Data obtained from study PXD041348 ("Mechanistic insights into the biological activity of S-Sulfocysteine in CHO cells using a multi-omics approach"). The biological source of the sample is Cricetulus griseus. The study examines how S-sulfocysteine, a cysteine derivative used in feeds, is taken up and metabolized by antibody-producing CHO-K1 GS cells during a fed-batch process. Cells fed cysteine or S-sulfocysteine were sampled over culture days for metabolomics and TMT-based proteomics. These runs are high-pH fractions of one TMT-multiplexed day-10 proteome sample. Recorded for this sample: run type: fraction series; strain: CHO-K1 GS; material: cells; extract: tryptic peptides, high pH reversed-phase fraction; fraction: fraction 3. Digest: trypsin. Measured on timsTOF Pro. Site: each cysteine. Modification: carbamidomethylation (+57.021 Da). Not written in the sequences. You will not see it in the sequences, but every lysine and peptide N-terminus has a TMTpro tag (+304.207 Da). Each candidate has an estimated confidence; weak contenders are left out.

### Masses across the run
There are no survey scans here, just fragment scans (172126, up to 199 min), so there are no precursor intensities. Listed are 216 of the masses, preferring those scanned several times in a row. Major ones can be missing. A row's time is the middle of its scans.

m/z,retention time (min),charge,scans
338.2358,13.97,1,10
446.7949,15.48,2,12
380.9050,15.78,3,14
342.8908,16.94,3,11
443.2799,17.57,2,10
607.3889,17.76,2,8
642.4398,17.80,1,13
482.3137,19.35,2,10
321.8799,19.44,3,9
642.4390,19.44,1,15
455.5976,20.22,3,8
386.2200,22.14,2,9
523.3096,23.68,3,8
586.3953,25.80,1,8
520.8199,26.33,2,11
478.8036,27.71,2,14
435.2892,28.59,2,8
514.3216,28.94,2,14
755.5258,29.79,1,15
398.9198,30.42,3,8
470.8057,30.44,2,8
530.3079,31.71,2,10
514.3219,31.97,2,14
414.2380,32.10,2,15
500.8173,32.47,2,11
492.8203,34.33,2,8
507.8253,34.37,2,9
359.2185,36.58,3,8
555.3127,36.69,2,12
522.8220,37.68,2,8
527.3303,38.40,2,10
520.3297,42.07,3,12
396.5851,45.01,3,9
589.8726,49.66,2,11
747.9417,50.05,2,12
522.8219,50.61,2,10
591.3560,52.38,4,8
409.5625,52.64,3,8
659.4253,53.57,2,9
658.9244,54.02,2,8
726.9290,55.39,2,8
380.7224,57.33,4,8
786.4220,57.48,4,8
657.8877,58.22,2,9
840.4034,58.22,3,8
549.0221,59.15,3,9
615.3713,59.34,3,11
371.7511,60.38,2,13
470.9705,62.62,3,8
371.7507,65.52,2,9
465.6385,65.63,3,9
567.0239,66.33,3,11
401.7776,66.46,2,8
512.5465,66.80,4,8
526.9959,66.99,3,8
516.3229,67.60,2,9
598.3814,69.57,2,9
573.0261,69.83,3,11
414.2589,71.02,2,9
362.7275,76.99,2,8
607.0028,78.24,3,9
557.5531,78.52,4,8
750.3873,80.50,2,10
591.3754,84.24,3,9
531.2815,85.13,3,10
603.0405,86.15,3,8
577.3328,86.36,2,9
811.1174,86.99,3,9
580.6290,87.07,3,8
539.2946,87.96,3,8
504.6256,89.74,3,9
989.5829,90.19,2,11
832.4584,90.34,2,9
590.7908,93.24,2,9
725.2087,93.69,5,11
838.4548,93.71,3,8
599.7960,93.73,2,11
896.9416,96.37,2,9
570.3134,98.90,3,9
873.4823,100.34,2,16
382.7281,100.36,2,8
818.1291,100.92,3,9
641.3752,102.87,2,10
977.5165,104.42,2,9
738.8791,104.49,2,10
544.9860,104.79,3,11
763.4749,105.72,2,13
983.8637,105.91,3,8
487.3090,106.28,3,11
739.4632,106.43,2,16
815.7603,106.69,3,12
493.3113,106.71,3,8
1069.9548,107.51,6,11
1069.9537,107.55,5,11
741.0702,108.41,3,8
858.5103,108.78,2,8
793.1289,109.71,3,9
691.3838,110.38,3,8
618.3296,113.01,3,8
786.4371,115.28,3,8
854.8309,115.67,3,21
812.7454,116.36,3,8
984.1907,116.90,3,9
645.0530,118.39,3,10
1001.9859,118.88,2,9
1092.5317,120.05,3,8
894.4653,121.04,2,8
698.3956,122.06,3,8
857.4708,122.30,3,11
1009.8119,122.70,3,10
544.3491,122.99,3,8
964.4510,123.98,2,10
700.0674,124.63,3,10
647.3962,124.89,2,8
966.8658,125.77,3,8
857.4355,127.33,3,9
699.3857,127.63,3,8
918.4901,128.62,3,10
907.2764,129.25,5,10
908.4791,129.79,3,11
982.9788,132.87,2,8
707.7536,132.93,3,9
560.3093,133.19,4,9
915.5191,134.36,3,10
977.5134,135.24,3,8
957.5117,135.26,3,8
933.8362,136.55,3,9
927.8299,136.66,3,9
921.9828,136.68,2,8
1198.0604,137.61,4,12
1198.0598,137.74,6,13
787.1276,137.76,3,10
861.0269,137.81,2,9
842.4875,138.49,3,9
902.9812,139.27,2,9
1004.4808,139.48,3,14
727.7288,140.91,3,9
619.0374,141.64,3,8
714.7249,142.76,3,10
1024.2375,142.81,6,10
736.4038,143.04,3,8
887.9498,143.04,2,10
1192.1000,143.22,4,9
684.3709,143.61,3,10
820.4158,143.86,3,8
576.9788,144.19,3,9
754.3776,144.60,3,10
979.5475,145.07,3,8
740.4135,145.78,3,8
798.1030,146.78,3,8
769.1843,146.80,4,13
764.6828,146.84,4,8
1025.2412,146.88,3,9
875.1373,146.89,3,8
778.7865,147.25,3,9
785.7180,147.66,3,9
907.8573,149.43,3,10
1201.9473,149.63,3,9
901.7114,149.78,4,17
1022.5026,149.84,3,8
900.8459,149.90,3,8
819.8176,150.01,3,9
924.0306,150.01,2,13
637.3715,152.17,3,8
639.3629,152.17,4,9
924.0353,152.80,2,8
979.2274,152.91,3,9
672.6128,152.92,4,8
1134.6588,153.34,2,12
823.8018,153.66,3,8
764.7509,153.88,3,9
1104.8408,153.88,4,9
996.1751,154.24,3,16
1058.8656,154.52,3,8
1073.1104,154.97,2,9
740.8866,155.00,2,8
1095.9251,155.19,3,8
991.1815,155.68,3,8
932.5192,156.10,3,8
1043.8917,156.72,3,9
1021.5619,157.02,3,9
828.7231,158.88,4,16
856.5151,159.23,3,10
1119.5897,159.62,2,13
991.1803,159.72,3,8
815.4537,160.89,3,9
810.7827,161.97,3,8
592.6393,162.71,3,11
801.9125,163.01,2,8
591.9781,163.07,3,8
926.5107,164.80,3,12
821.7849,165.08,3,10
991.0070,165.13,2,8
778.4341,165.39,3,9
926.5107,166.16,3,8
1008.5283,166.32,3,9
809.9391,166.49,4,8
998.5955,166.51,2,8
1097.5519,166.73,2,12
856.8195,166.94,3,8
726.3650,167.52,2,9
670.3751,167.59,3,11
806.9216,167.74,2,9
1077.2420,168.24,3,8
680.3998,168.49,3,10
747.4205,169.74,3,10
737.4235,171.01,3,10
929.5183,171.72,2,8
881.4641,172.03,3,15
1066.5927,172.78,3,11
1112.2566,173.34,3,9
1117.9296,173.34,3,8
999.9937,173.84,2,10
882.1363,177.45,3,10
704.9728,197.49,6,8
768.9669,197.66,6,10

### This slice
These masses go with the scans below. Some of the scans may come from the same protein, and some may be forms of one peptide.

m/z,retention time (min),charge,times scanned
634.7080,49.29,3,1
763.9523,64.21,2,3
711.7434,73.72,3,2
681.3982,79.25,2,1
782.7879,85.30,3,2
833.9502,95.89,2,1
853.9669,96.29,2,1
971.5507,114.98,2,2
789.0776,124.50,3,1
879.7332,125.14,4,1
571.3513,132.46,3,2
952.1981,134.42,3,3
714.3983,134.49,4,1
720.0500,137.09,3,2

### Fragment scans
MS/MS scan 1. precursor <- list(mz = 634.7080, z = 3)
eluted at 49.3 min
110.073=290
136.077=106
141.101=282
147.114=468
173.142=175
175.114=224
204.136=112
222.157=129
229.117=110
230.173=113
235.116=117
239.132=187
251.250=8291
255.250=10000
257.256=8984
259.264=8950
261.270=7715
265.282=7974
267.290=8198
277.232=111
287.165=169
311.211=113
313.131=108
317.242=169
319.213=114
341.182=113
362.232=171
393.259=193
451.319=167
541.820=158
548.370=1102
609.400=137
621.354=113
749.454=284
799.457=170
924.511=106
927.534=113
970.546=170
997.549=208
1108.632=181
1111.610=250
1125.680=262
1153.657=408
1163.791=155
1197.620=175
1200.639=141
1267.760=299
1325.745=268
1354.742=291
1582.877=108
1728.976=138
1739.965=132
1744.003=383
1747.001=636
Assignments: 451.319: y1 +K | 548.370: y2 +P | 749.454: y4 +SN | 541.820: b4 2+ | 1153.657: b5 +A | 1354.742: b7 +SN | 1125.680: a5
Putative peptide: KSEEASNPK
Estimated probability: 90%

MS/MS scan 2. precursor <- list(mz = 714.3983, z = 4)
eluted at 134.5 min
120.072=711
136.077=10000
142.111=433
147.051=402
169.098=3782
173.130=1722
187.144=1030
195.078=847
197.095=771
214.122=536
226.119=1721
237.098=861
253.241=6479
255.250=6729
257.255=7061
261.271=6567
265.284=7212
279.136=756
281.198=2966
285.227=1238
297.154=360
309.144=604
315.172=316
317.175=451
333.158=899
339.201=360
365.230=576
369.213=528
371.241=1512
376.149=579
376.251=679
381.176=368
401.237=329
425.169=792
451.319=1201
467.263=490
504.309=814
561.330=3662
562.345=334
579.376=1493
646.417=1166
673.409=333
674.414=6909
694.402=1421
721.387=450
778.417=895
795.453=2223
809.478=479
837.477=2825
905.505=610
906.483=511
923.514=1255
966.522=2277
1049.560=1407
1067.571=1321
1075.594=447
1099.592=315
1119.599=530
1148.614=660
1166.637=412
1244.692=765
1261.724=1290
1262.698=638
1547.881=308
Assignments: 451.319: y1 +K | 579.376: y2 +Q | 694.402: y3 +D | 795.453: y4 +T | 923.514: y5 +Q | 376.251: b1 +A | 504.309: b2 +Q | 561.330: b3 +G | 674.414: b4 +L | 837.477: b5 +Y | 966.522: b6 +E | 1067.571: b7 +T | 1166.637: b8 +V | 562.345: y2-NH3 | 905.505: y5-H2O | 906.483: y5-NH3 | 1049.560: b7-H2O | 646.417: a4 | 809.478: a5 | 169.098: int. PA | 226.119: int. PAG | 339.201: int. IPAG | 467.263: int. PAGIQ | 136.077: Y immonium
Putative peptide: AQGLYETVNVTIPAGIQTDQK
Estimated probability: 99%

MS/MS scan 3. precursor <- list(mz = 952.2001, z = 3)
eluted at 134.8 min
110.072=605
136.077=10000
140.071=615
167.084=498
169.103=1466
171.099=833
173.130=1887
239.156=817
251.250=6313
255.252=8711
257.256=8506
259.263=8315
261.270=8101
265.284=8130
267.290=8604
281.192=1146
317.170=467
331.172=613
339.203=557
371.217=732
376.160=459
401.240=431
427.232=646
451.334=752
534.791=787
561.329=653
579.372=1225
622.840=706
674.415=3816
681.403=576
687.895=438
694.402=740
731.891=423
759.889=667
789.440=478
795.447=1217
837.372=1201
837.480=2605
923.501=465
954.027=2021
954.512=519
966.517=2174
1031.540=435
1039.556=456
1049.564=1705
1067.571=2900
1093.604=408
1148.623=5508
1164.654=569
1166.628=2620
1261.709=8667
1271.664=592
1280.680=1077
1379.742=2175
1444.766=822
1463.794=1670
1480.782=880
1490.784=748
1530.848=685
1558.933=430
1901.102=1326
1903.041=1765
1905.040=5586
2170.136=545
The same neutral mass as scan 2, at another charge and at about the same time. The peaks in common include scan 2's b5, b6, b7, b8, y2, y3, y4 and y5.
Assignments: 579.372: y2 +QK | 694.402: y3 +D | 795.447: y4 +T | 923.501: y5 +Q | 1093.604: y7 +GI | 1164.654: y8 +A | 1261.709: y9 +P | 687.895: y10 2+ +I | 561.329: b3 +AQG | 674.415: b4 +L | 837.480: b5 +Y | 966.517: b6 +E | 1067.571: b7 +T | 1166.628: b8 +V | 1280.680: b9 +N | 1379.742: b10 +V | 1480.782: b11 +T | 622.840: y9-NH3 2+ | 1049.564: b7-H2O | 1148.623: b8-H2O | 1463.794: b11-NH3 | 339.203: int. IPAG | 136.077: Y immonium
Putative peptide: AQGLYETVNVTIPAGIQTDQK
Estimated probability: 99%

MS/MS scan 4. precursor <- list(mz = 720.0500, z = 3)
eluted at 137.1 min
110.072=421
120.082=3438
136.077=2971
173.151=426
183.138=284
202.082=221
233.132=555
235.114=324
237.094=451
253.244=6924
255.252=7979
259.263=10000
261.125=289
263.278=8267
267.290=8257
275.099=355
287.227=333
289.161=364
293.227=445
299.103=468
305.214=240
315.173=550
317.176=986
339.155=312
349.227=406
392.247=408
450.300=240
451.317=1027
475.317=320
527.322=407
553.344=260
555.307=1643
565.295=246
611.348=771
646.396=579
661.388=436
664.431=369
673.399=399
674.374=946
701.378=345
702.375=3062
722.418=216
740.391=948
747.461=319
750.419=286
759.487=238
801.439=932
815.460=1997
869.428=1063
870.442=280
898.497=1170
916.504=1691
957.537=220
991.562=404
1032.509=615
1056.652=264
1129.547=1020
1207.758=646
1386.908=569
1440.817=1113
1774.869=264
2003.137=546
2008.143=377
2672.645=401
Assignments: 451.317: y1 +K | 611.348: y2 +C | 740.391: y3 +E | 869.428: y4 +E | 1129.547: y6 +PY | 392.247: b1 +S | 555.307: b2 +Y | 702.375: b3 +F | 815.460: b4 +L | 916.504: b5 +T | 898.497: b5-H2O | 674.374: a3 | 120.082: F immonium | 136.077: Y immonium | 305.214: intact tag
Putative peptide: SYFLTIPYEECK
Estimated probability: 99%

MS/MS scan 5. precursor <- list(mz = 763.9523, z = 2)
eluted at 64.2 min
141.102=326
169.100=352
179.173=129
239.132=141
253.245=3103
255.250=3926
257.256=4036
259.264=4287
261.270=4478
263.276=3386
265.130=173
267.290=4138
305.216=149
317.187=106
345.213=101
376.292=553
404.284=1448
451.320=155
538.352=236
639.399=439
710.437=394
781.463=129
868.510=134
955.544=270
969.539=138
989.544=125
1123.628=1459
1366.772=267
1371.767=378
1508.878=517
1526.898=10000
Assignments: 451.320: y1 +K | 538.352: y2 +S | 639.399: y3 +T | 710.437: y4 +A | 868.510: y6 +SA | 955.544: y7 +S | 1123.628: y9 +PA | 404.284: b1 +V | 376.292: a1 | 1526.898: p | 305.216: intact tag
Putative peptide: VPASSAATSK
Estimated probability: 90%

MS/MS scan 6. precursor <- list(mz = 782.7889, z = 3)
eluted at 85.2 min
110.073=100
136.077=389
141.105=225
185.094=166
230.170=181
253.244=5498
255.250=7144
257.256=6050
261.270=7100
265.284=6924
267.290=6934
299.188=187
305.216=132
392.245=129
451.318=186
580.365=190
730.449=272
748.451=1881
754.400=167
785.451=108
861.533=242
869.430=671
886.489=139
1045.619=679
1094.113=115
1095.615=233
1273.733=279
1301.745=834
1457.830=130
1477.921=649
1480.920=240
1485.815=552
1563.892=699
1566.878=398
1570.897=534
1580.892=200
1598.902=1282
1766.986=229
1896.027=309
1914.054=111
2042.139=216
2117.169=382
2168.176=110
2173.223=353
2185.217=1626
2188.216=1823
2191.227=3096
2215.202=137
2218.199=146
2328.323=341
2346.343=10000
Assignments: 451.318: y1 +K | 580.365: y2 +E | 748.451: y4 +PA | 861.533: y5 +L | 1045.619: y7 +PS | 1477.921: y8 +K | 392.245: b1 +S | 754.400: b4 +AYQ | 869.430: b5 +D | 1485.815: b8 +KPS | 1598.902: b9 +L | 1766.986: b11 +PA | 1896.027: b12 +E | 1580.892: b9-H2O | 1457.830: a8 | 1570.897: a9 | 2346.343: p | 136.077: Y immonium | 305.216: intact tag
Putative peptide: SAYQDKPSLPAEK
Estimated probability: 90%

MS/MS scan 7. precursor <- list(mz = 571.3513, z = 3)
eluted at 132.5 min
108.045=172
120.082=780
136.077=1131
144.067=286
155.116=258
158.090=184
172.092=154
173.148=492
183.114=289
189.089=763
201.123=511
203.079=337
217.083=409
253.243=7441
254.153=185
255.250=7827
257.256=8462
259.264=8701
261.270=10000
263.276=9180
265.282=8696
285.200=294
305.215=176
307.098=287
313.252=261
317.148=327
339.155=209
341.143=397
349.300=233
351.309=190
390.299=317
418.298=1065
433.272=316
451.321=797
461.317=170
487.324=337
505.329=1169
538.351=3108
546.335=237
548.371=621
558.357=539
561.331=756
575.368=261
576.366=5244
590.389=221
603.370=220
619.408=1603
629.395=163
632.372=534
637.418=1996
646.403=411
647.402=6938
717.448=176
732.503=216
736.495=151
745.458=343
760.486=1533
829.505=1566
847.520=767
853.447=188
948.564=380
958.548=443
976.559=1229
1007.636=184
Assignments: 451.321: y1 +K | 538.351: y2 +S | 637.418: y3 +V | 433.272: y5 2+ +EV | 418.298: b1 +L | 505.329: b2 +S | 576.366: b3 +A | 647.402: b4 +A | 760.486: b5 +I | 847.520: b6 +S | 976.559: b7 +E | 619.408: y3-H2O | 487.324: b2-H2O | 558.357: b3-H2O | 629.395: b4-H2O | 829.505: b6-H2O | 958.548: b7-H2O | 390.299: a1 | 548.371: a3 | 948.564: a7 | 305.215: intact tag
Putative peptide: LSAAISEVVSK
Estimated probability: 99%

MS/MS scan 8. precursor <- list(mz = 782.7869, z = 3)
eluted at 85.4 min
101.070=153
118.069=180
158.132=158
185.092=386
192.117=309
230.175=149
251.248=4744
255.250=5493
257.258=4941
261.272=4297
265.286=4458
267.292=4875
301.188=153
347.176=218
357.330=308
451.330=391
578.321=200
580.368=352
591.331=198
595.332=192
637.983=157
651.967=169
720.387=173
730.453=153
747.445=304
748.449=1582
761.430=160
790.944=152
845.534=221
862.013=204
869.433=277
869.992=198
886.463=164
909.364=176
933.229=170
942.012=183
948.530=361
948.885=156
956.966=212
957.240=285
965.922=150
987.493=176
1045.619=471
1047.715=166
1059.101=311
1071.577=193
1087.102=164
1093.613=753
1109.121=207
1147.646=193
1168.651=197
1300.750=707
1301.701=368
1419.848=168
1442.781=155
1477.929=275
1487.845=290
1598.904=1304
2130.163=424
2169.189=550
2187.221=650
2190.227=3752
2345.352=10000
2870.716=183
The same precursor as scan 6 and at about the same time. Shared peaks include that scan's b5, b9, y2, y4, y7 and y8.
Assignments: 580.368: y2 +EK | 748.449: y4 +PA | 1045.619: y7 +PSL | 1477.929: y8 +K | 869.433: b5 | 1598.904: b9 | 948.530: b12 2+ +PAE | 730.453: y4-H2O | 790.944: b9-H2O 2+ | 101.070: Q immonium
Putative peptide: SAYQDKPSLPAEK
Estimated probability: 90%

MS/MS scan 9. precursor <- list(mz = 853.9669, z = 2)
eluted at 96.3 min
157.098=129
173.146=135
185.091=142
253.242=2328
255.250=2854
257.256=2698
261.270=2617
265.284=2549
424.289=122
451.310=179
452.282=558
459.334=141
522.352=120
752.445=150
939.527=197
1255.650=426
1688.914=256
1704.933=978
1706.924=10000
Assignments: 522.352: y2 +AK | 752.445: y4 +TE | 1255.650: y9 | 452.282: b1 +F | 424.289: a1 | 1706.924: p
Putative peptide: FPSMSTTEAK
Estimated probability: 90%

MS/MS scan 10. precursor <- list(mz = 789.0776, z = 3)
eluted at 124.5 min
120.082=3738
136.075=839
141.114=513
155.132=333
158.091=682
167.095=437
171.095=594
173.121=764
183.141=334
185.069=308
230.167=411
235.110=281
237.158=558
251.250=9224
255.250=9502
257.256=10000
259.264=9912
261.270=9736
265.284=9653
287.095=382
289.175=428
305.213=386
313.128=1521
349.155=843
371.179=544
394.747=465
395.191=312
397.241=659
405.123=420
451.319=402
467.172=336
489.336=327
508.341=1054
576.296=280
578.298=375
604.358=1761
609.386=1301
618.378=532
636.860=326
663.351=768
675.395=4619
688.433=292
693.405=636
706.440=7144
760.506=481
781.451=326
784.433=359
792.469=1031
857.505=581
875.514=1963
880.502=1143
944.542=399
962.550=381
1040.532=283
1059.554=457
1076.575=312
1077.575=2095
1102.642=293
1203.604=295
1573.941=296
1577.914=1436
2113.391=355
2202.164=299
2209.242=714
Assignments: 451.319: y1 +K | 508.341: y2 +G | 609.386: y3 +T | 706.440: y4 +P | 397.241: y5 2+ +S | 880.502: y6 +S | 1040.532: y7 +C | 489.336: b2 +AI | 604.358: b3 +D | 675.395: b4 +A | 875.514: b6 +LS | 962.550: b7 +S | 1077.575: b8 +D | 688.433: y4-H2O | 857.505: b6-H2O | 944.542: b7-H2O | 1059.554: b8-H2O | 120.082: F immonium | 305.213: intact tag
Putative peptide: AIDALSSDFTCSSPTGK
Estimated probability: 99%

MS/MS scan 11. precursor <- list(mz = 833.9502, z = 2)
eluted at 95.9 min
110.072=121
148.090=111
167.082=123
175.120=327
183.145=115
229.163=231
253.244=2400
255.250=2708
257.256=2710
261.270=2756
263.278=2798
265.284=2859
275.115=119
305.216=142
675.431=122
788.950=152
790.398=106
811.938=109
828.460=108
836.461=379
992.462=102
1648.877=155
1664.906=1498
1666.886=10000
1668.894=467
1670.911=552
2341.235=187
Assignments: 175.120: y1 +R | 992.462: y8 | 675.431: b4 | 1666.886: p | 305.216: intact tag
Putative peptide: GSIITTPCVVCR
Estimated probability: 60%

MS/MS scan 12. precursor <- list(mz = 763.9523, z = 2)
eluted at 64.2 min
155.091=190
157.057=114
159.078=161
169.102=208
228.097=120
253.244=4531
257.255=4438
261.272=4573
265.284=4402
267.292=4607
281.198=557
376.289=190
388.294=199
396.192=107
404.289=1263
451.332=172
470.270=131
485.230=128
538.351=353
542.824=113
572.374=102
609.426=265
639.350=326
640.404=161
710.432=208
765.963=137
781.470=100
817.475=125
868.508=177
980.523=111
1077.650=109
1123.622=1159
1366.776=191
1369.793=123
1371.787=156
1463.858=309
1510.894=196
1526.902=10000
Same precursor as scan 5 and at about the same time. Shared peaks include scan 5's b1, y2, y4, y6 and y9.
Assignments: 538.351: y2 +SK | 710.432: y4 +AT | 781.470: y5 +A | 868.508: y6 +S | 1123.622: y9 +PAS | 404.289: b1 +V | 572.374: b3 +PA | 817.475: b6 +SSA | 376.289: a1 | 1526.902: p
Putative peptide: VPASSAATSK
Estimated probability: 90%

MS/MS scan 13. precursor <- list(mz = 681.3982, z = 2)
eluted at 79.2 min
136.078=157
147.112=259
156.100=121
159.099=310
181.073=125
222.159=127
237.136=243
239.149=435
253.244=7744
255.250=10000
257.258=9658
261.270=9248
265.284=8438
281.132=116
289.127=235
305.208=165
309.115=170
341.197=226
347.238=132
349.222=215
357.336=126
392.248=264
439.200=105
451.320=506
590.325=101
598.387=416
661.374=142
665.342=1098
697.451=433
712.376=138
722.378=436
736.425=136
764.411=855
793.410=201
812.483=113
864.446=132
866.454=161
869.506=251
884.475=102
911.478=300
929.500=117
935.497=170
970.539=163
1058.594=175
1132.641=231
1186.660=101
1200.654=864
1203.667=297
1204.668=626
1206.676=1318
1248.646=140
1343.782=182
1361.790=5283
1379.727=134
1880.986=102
Assignments: 451.320: y1 +K | 598.387: y2 +F | 697.451: y3 +V | 812.483: y4 +D | 869.506: y5 +G | 392.248: b1 +S | 665.342: b4 +TGD | 764.411: b5 +V | 911.478: b6 +F | 1361.790: p
Putative peptide: STGDVFK
Estimated probability: 90%

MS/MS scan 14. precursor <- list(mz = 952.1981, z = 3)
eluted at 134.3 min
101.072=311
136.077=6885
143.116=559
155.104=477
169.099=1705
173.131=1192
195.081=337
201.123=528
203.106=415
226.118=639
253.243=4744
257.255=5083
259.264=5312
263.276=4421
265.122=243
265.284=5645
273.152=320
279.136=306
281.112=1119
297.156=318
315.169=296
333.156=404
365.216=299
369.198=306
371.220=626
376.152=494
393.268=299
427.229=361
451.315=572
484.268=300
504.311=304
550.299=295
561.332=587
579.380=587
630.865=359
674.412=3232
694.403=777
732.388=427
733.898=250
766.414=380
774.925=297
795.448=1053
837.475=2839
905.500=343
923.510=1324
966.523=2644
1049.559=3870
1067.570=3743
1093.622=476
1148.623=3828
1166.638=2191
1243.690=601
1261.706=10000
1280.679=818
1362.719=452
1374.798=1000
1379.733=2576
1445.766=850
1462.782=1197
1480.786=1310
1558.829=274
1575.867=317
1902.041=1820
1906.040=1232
Same precursor as scan 3 and at about the same time. Recurring here: that scan's b10, b11, y2, y3, y4, y5, y7 and y9.
Assignments: 451.315: y1 +K | 579.380: y2 +Q | 694.403: y3 +D | 795.448: y4 +T | 923.510: y5 +Q | 1093.622: y7 +GI | 1261.706: y9 +PA | 1374.798: y10 +I | 504.311: b2 +AQ | 561.332: b3 +G | 674.412: b4 +L | 837.475: b5 +Y | 966.523: b6 +E | 1067.570: b7 +T | 1166.638: b8 +V | 1280.679: b9 +N | 1379.733: b10 +V | 1480.786: b11 +T | 905.500: y5-H2O | 1243.690: y9-H2O | 1049.559: b7-H2O | 1148.623: b8-H2O | 1362.719: b10-NH3 | 1462.782: b11-H2O | 1575.867: b12-H2O | 201.123: int. TV | 226.118: int. PAG | 101.072: Q immonium | 136.077: Y immonium
Putative peptide: AQGLYETVNVTIPAGIQTDQK
Estimated probability: 99%

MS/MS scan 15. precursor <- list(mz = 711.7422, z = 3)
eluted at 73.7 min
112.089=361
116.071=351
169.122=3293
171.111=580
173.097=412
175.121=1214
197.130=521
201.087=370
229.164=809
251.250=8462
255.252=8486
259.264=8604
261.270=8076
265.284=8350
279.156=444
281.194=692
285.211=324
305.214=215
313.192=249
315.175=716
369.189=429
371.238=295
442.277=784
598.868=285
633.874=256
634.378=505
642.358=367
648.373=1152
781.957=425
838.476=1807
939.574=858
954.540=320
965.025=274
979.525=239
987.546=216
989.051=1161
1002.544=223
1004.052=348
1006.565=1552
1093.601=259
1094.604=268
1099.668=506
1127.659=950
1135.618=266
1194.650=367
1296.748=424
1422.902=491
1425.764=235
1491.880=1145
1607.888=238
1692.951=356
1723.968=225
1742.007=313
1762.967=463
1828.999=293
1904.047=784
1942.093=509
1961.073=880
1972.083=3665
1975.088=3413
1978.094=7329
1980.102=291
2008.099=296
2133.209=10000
Assignments: 175.121: y1 +R | 371.238: y3 +VP | 442.277: y4 +A | 642.358: y6 +AE | 838.476: y8 +PV | 1006.565: y10 +PA | 1093.601: y11 +S | 1194.650: y12 +T | 1742.007: y14 +KD | 939.574: b3 +SKD | 1127.659: b5 +TS | 648.373: b7 2+ +PA | 1491.880: b9 +PV | 781.957: b10 2+ +A | 1762.967: b12 +EA | 1723.968: y14-H2O | 1942.093: b14-NH3 | 1099.668: a5 | 2133.209: p | 305.214: intact tag | 1094.604: y11 iso1
Putative peptide: SKDTSPAPVAEAVPR
Estimated probability: 90%

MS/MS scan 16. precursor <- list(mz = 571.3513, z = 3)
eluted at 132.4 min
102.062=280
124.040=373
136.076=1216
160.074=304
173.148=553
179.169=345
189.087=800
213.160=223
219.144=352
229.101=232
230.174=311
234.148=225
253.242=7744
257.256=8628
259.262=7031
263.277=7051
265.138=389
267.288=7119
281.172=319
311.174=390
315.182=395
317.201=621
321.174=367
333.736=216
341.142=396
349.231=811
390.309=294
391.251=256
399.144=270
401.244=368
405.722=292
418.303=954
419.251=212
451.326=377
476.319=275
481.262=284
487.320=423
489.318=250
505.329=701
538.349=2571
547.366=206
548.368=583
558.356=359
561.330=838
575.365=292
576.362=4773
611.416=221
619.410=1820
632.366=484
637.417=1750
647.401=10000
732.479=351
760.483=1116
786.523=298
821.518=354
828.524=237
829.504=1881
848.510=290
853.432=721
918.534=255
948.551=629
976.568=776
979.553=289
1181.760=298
The same precursor as scan 7 and at about the same time. Recurring here: scan 7's b1, b2, b3, b4, b5, b7, y2 and y3.
Assignments: 538.349: y2 +SK | 637.417: y3 +V | 418.303: b1 +L | 505.329: b2 +S | 576.362: b3 +A | 647.401: b4 +A | 760.483: b5 +I | 976.568: b7 +SE | 619.410: y3-H2O | 848.510: y5-NH3 | 487.320: b2-H2O | 558.356: b3-H2O | 829.504: b6-H2O | 548.368: a3
Putative peptide: LSAAISEVVSK
Estimated probability: 99%

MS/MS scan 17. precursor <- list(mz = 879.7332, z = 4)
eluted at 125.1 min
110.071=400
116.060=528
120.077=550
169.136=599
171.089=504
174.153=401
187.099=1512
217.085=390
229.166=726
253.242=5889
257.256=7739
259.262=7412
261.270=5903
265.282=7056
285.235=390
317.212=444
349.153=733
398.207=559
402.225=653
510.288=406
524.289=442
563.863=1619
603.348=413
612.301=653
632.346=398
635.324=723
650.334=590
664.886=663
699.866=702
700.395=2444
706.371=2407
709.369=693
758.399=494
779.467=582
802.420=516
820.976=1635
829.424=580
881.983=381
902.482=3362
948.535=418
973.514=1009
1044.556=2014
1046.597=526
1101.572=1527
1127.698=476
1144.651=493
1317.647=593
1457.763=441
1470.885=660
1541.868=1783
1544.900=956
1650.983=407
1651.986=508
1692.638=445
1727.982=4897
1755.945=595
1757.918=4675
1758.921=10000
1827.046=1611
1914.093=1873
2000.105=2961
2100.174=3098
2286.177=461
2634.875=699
Assignments: 563.863: y5 2+ | 664.886: y7 2+ +SD | 700.395: y8 2+ +A | 1541.868: y10 +AA | 820.976: y11 2+ +V | 1727.982: y12 +S | 1827.046: y13 +V | 1914.093: y14 +S | 2100.174: y16 +VS | 635.324: b3 +SQD | 706.371: b4 +A | 902.482: b6 +PV | 973.514: b7 +A | 1044.556: b8 +A | 1101.572: b9 +G | 1317.647: b11 +ES | 948.535: y14-H2O 2+
Putative peptide: SQDAPVAAGESVVSSVSVAAASDKADGK
Estimated probability: 99%

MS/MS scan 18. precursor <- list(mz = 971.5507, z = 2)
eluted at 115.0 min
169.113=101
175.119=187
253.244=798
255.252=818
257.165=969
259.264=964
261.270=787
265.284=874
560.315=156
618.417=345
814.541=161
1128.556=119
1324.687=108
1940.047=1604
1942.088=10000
Assignments: 175.119: y1 +R | 560.315: y5 | 1128.556: y11 | 1324.687: y13 +PV | 618.417: b3 +VTI | 814.541: b5 +PV | 257.165: y2-NH3 | 1942.088: p
Putative peptide: VTIPVPAGVEDGQTVR
Estimated probability: 90%

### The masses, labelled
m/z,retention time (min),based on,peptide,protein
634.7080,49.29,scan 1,KSEEASNPK,Cast
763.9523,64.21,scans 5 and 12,VPASSAATSK,Cast
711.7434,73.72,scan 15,SKDTSPAPVAEAVPR,Cast
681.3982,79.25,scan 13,STGDVFK,Cast
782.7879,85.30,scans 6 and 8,SAYQDKPSLPAEK,Cast
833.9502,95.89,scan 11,GSIITTPCVVCR (uncertain),"Dnaja3, if the peptide is right"
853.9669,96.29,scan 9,FPSMSTTEAK,Cast
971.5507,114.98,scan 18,VTIPVPAGVEDGQTVR,Dnaja3
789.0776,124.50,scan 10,AIDALSSDFTCSSPTGK,Cast
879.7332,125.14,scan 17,SQDAPVAAGESVVSSVSVAAASDKADGK,Cast
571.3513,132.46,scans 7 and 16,LSAAISEVVSK,Cast
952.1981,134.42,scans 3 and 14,AQGLYETVNVTIPAGIQTDQK,Dnaja3
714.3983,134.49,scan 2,AQGLYETVNVTIPAGIQTDQK,Dnaja3
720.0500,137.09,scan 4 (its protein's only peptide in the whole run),SYFLTIPYEECK,Nicotinamide riboside kinase 1 isoform X2 (A0A9J7JIQ8) (rests on one peptide)

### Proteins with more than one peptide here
- Scans 1, 5, 6, 7, 8, 9, 10, 12, 13, 15, 16 and 17: 9 peptides of Calpastatin (Cast, A0A9J7FIS5). These scans cover residues 71-90, 184-211, 315-331, 338-344, 462-474, 478-492, 617-627 and 777-785 of its 791 residues.
- Scans 2, 3, 14 and 18: 2 peptides of DnaJ homolog subfamily A member 3, mitochondrial (Dnaja3, A0A8C2QMJ0). These scans cover residues 304-319 and 365-385 of its 480 residues. Scan 11 may belong here too.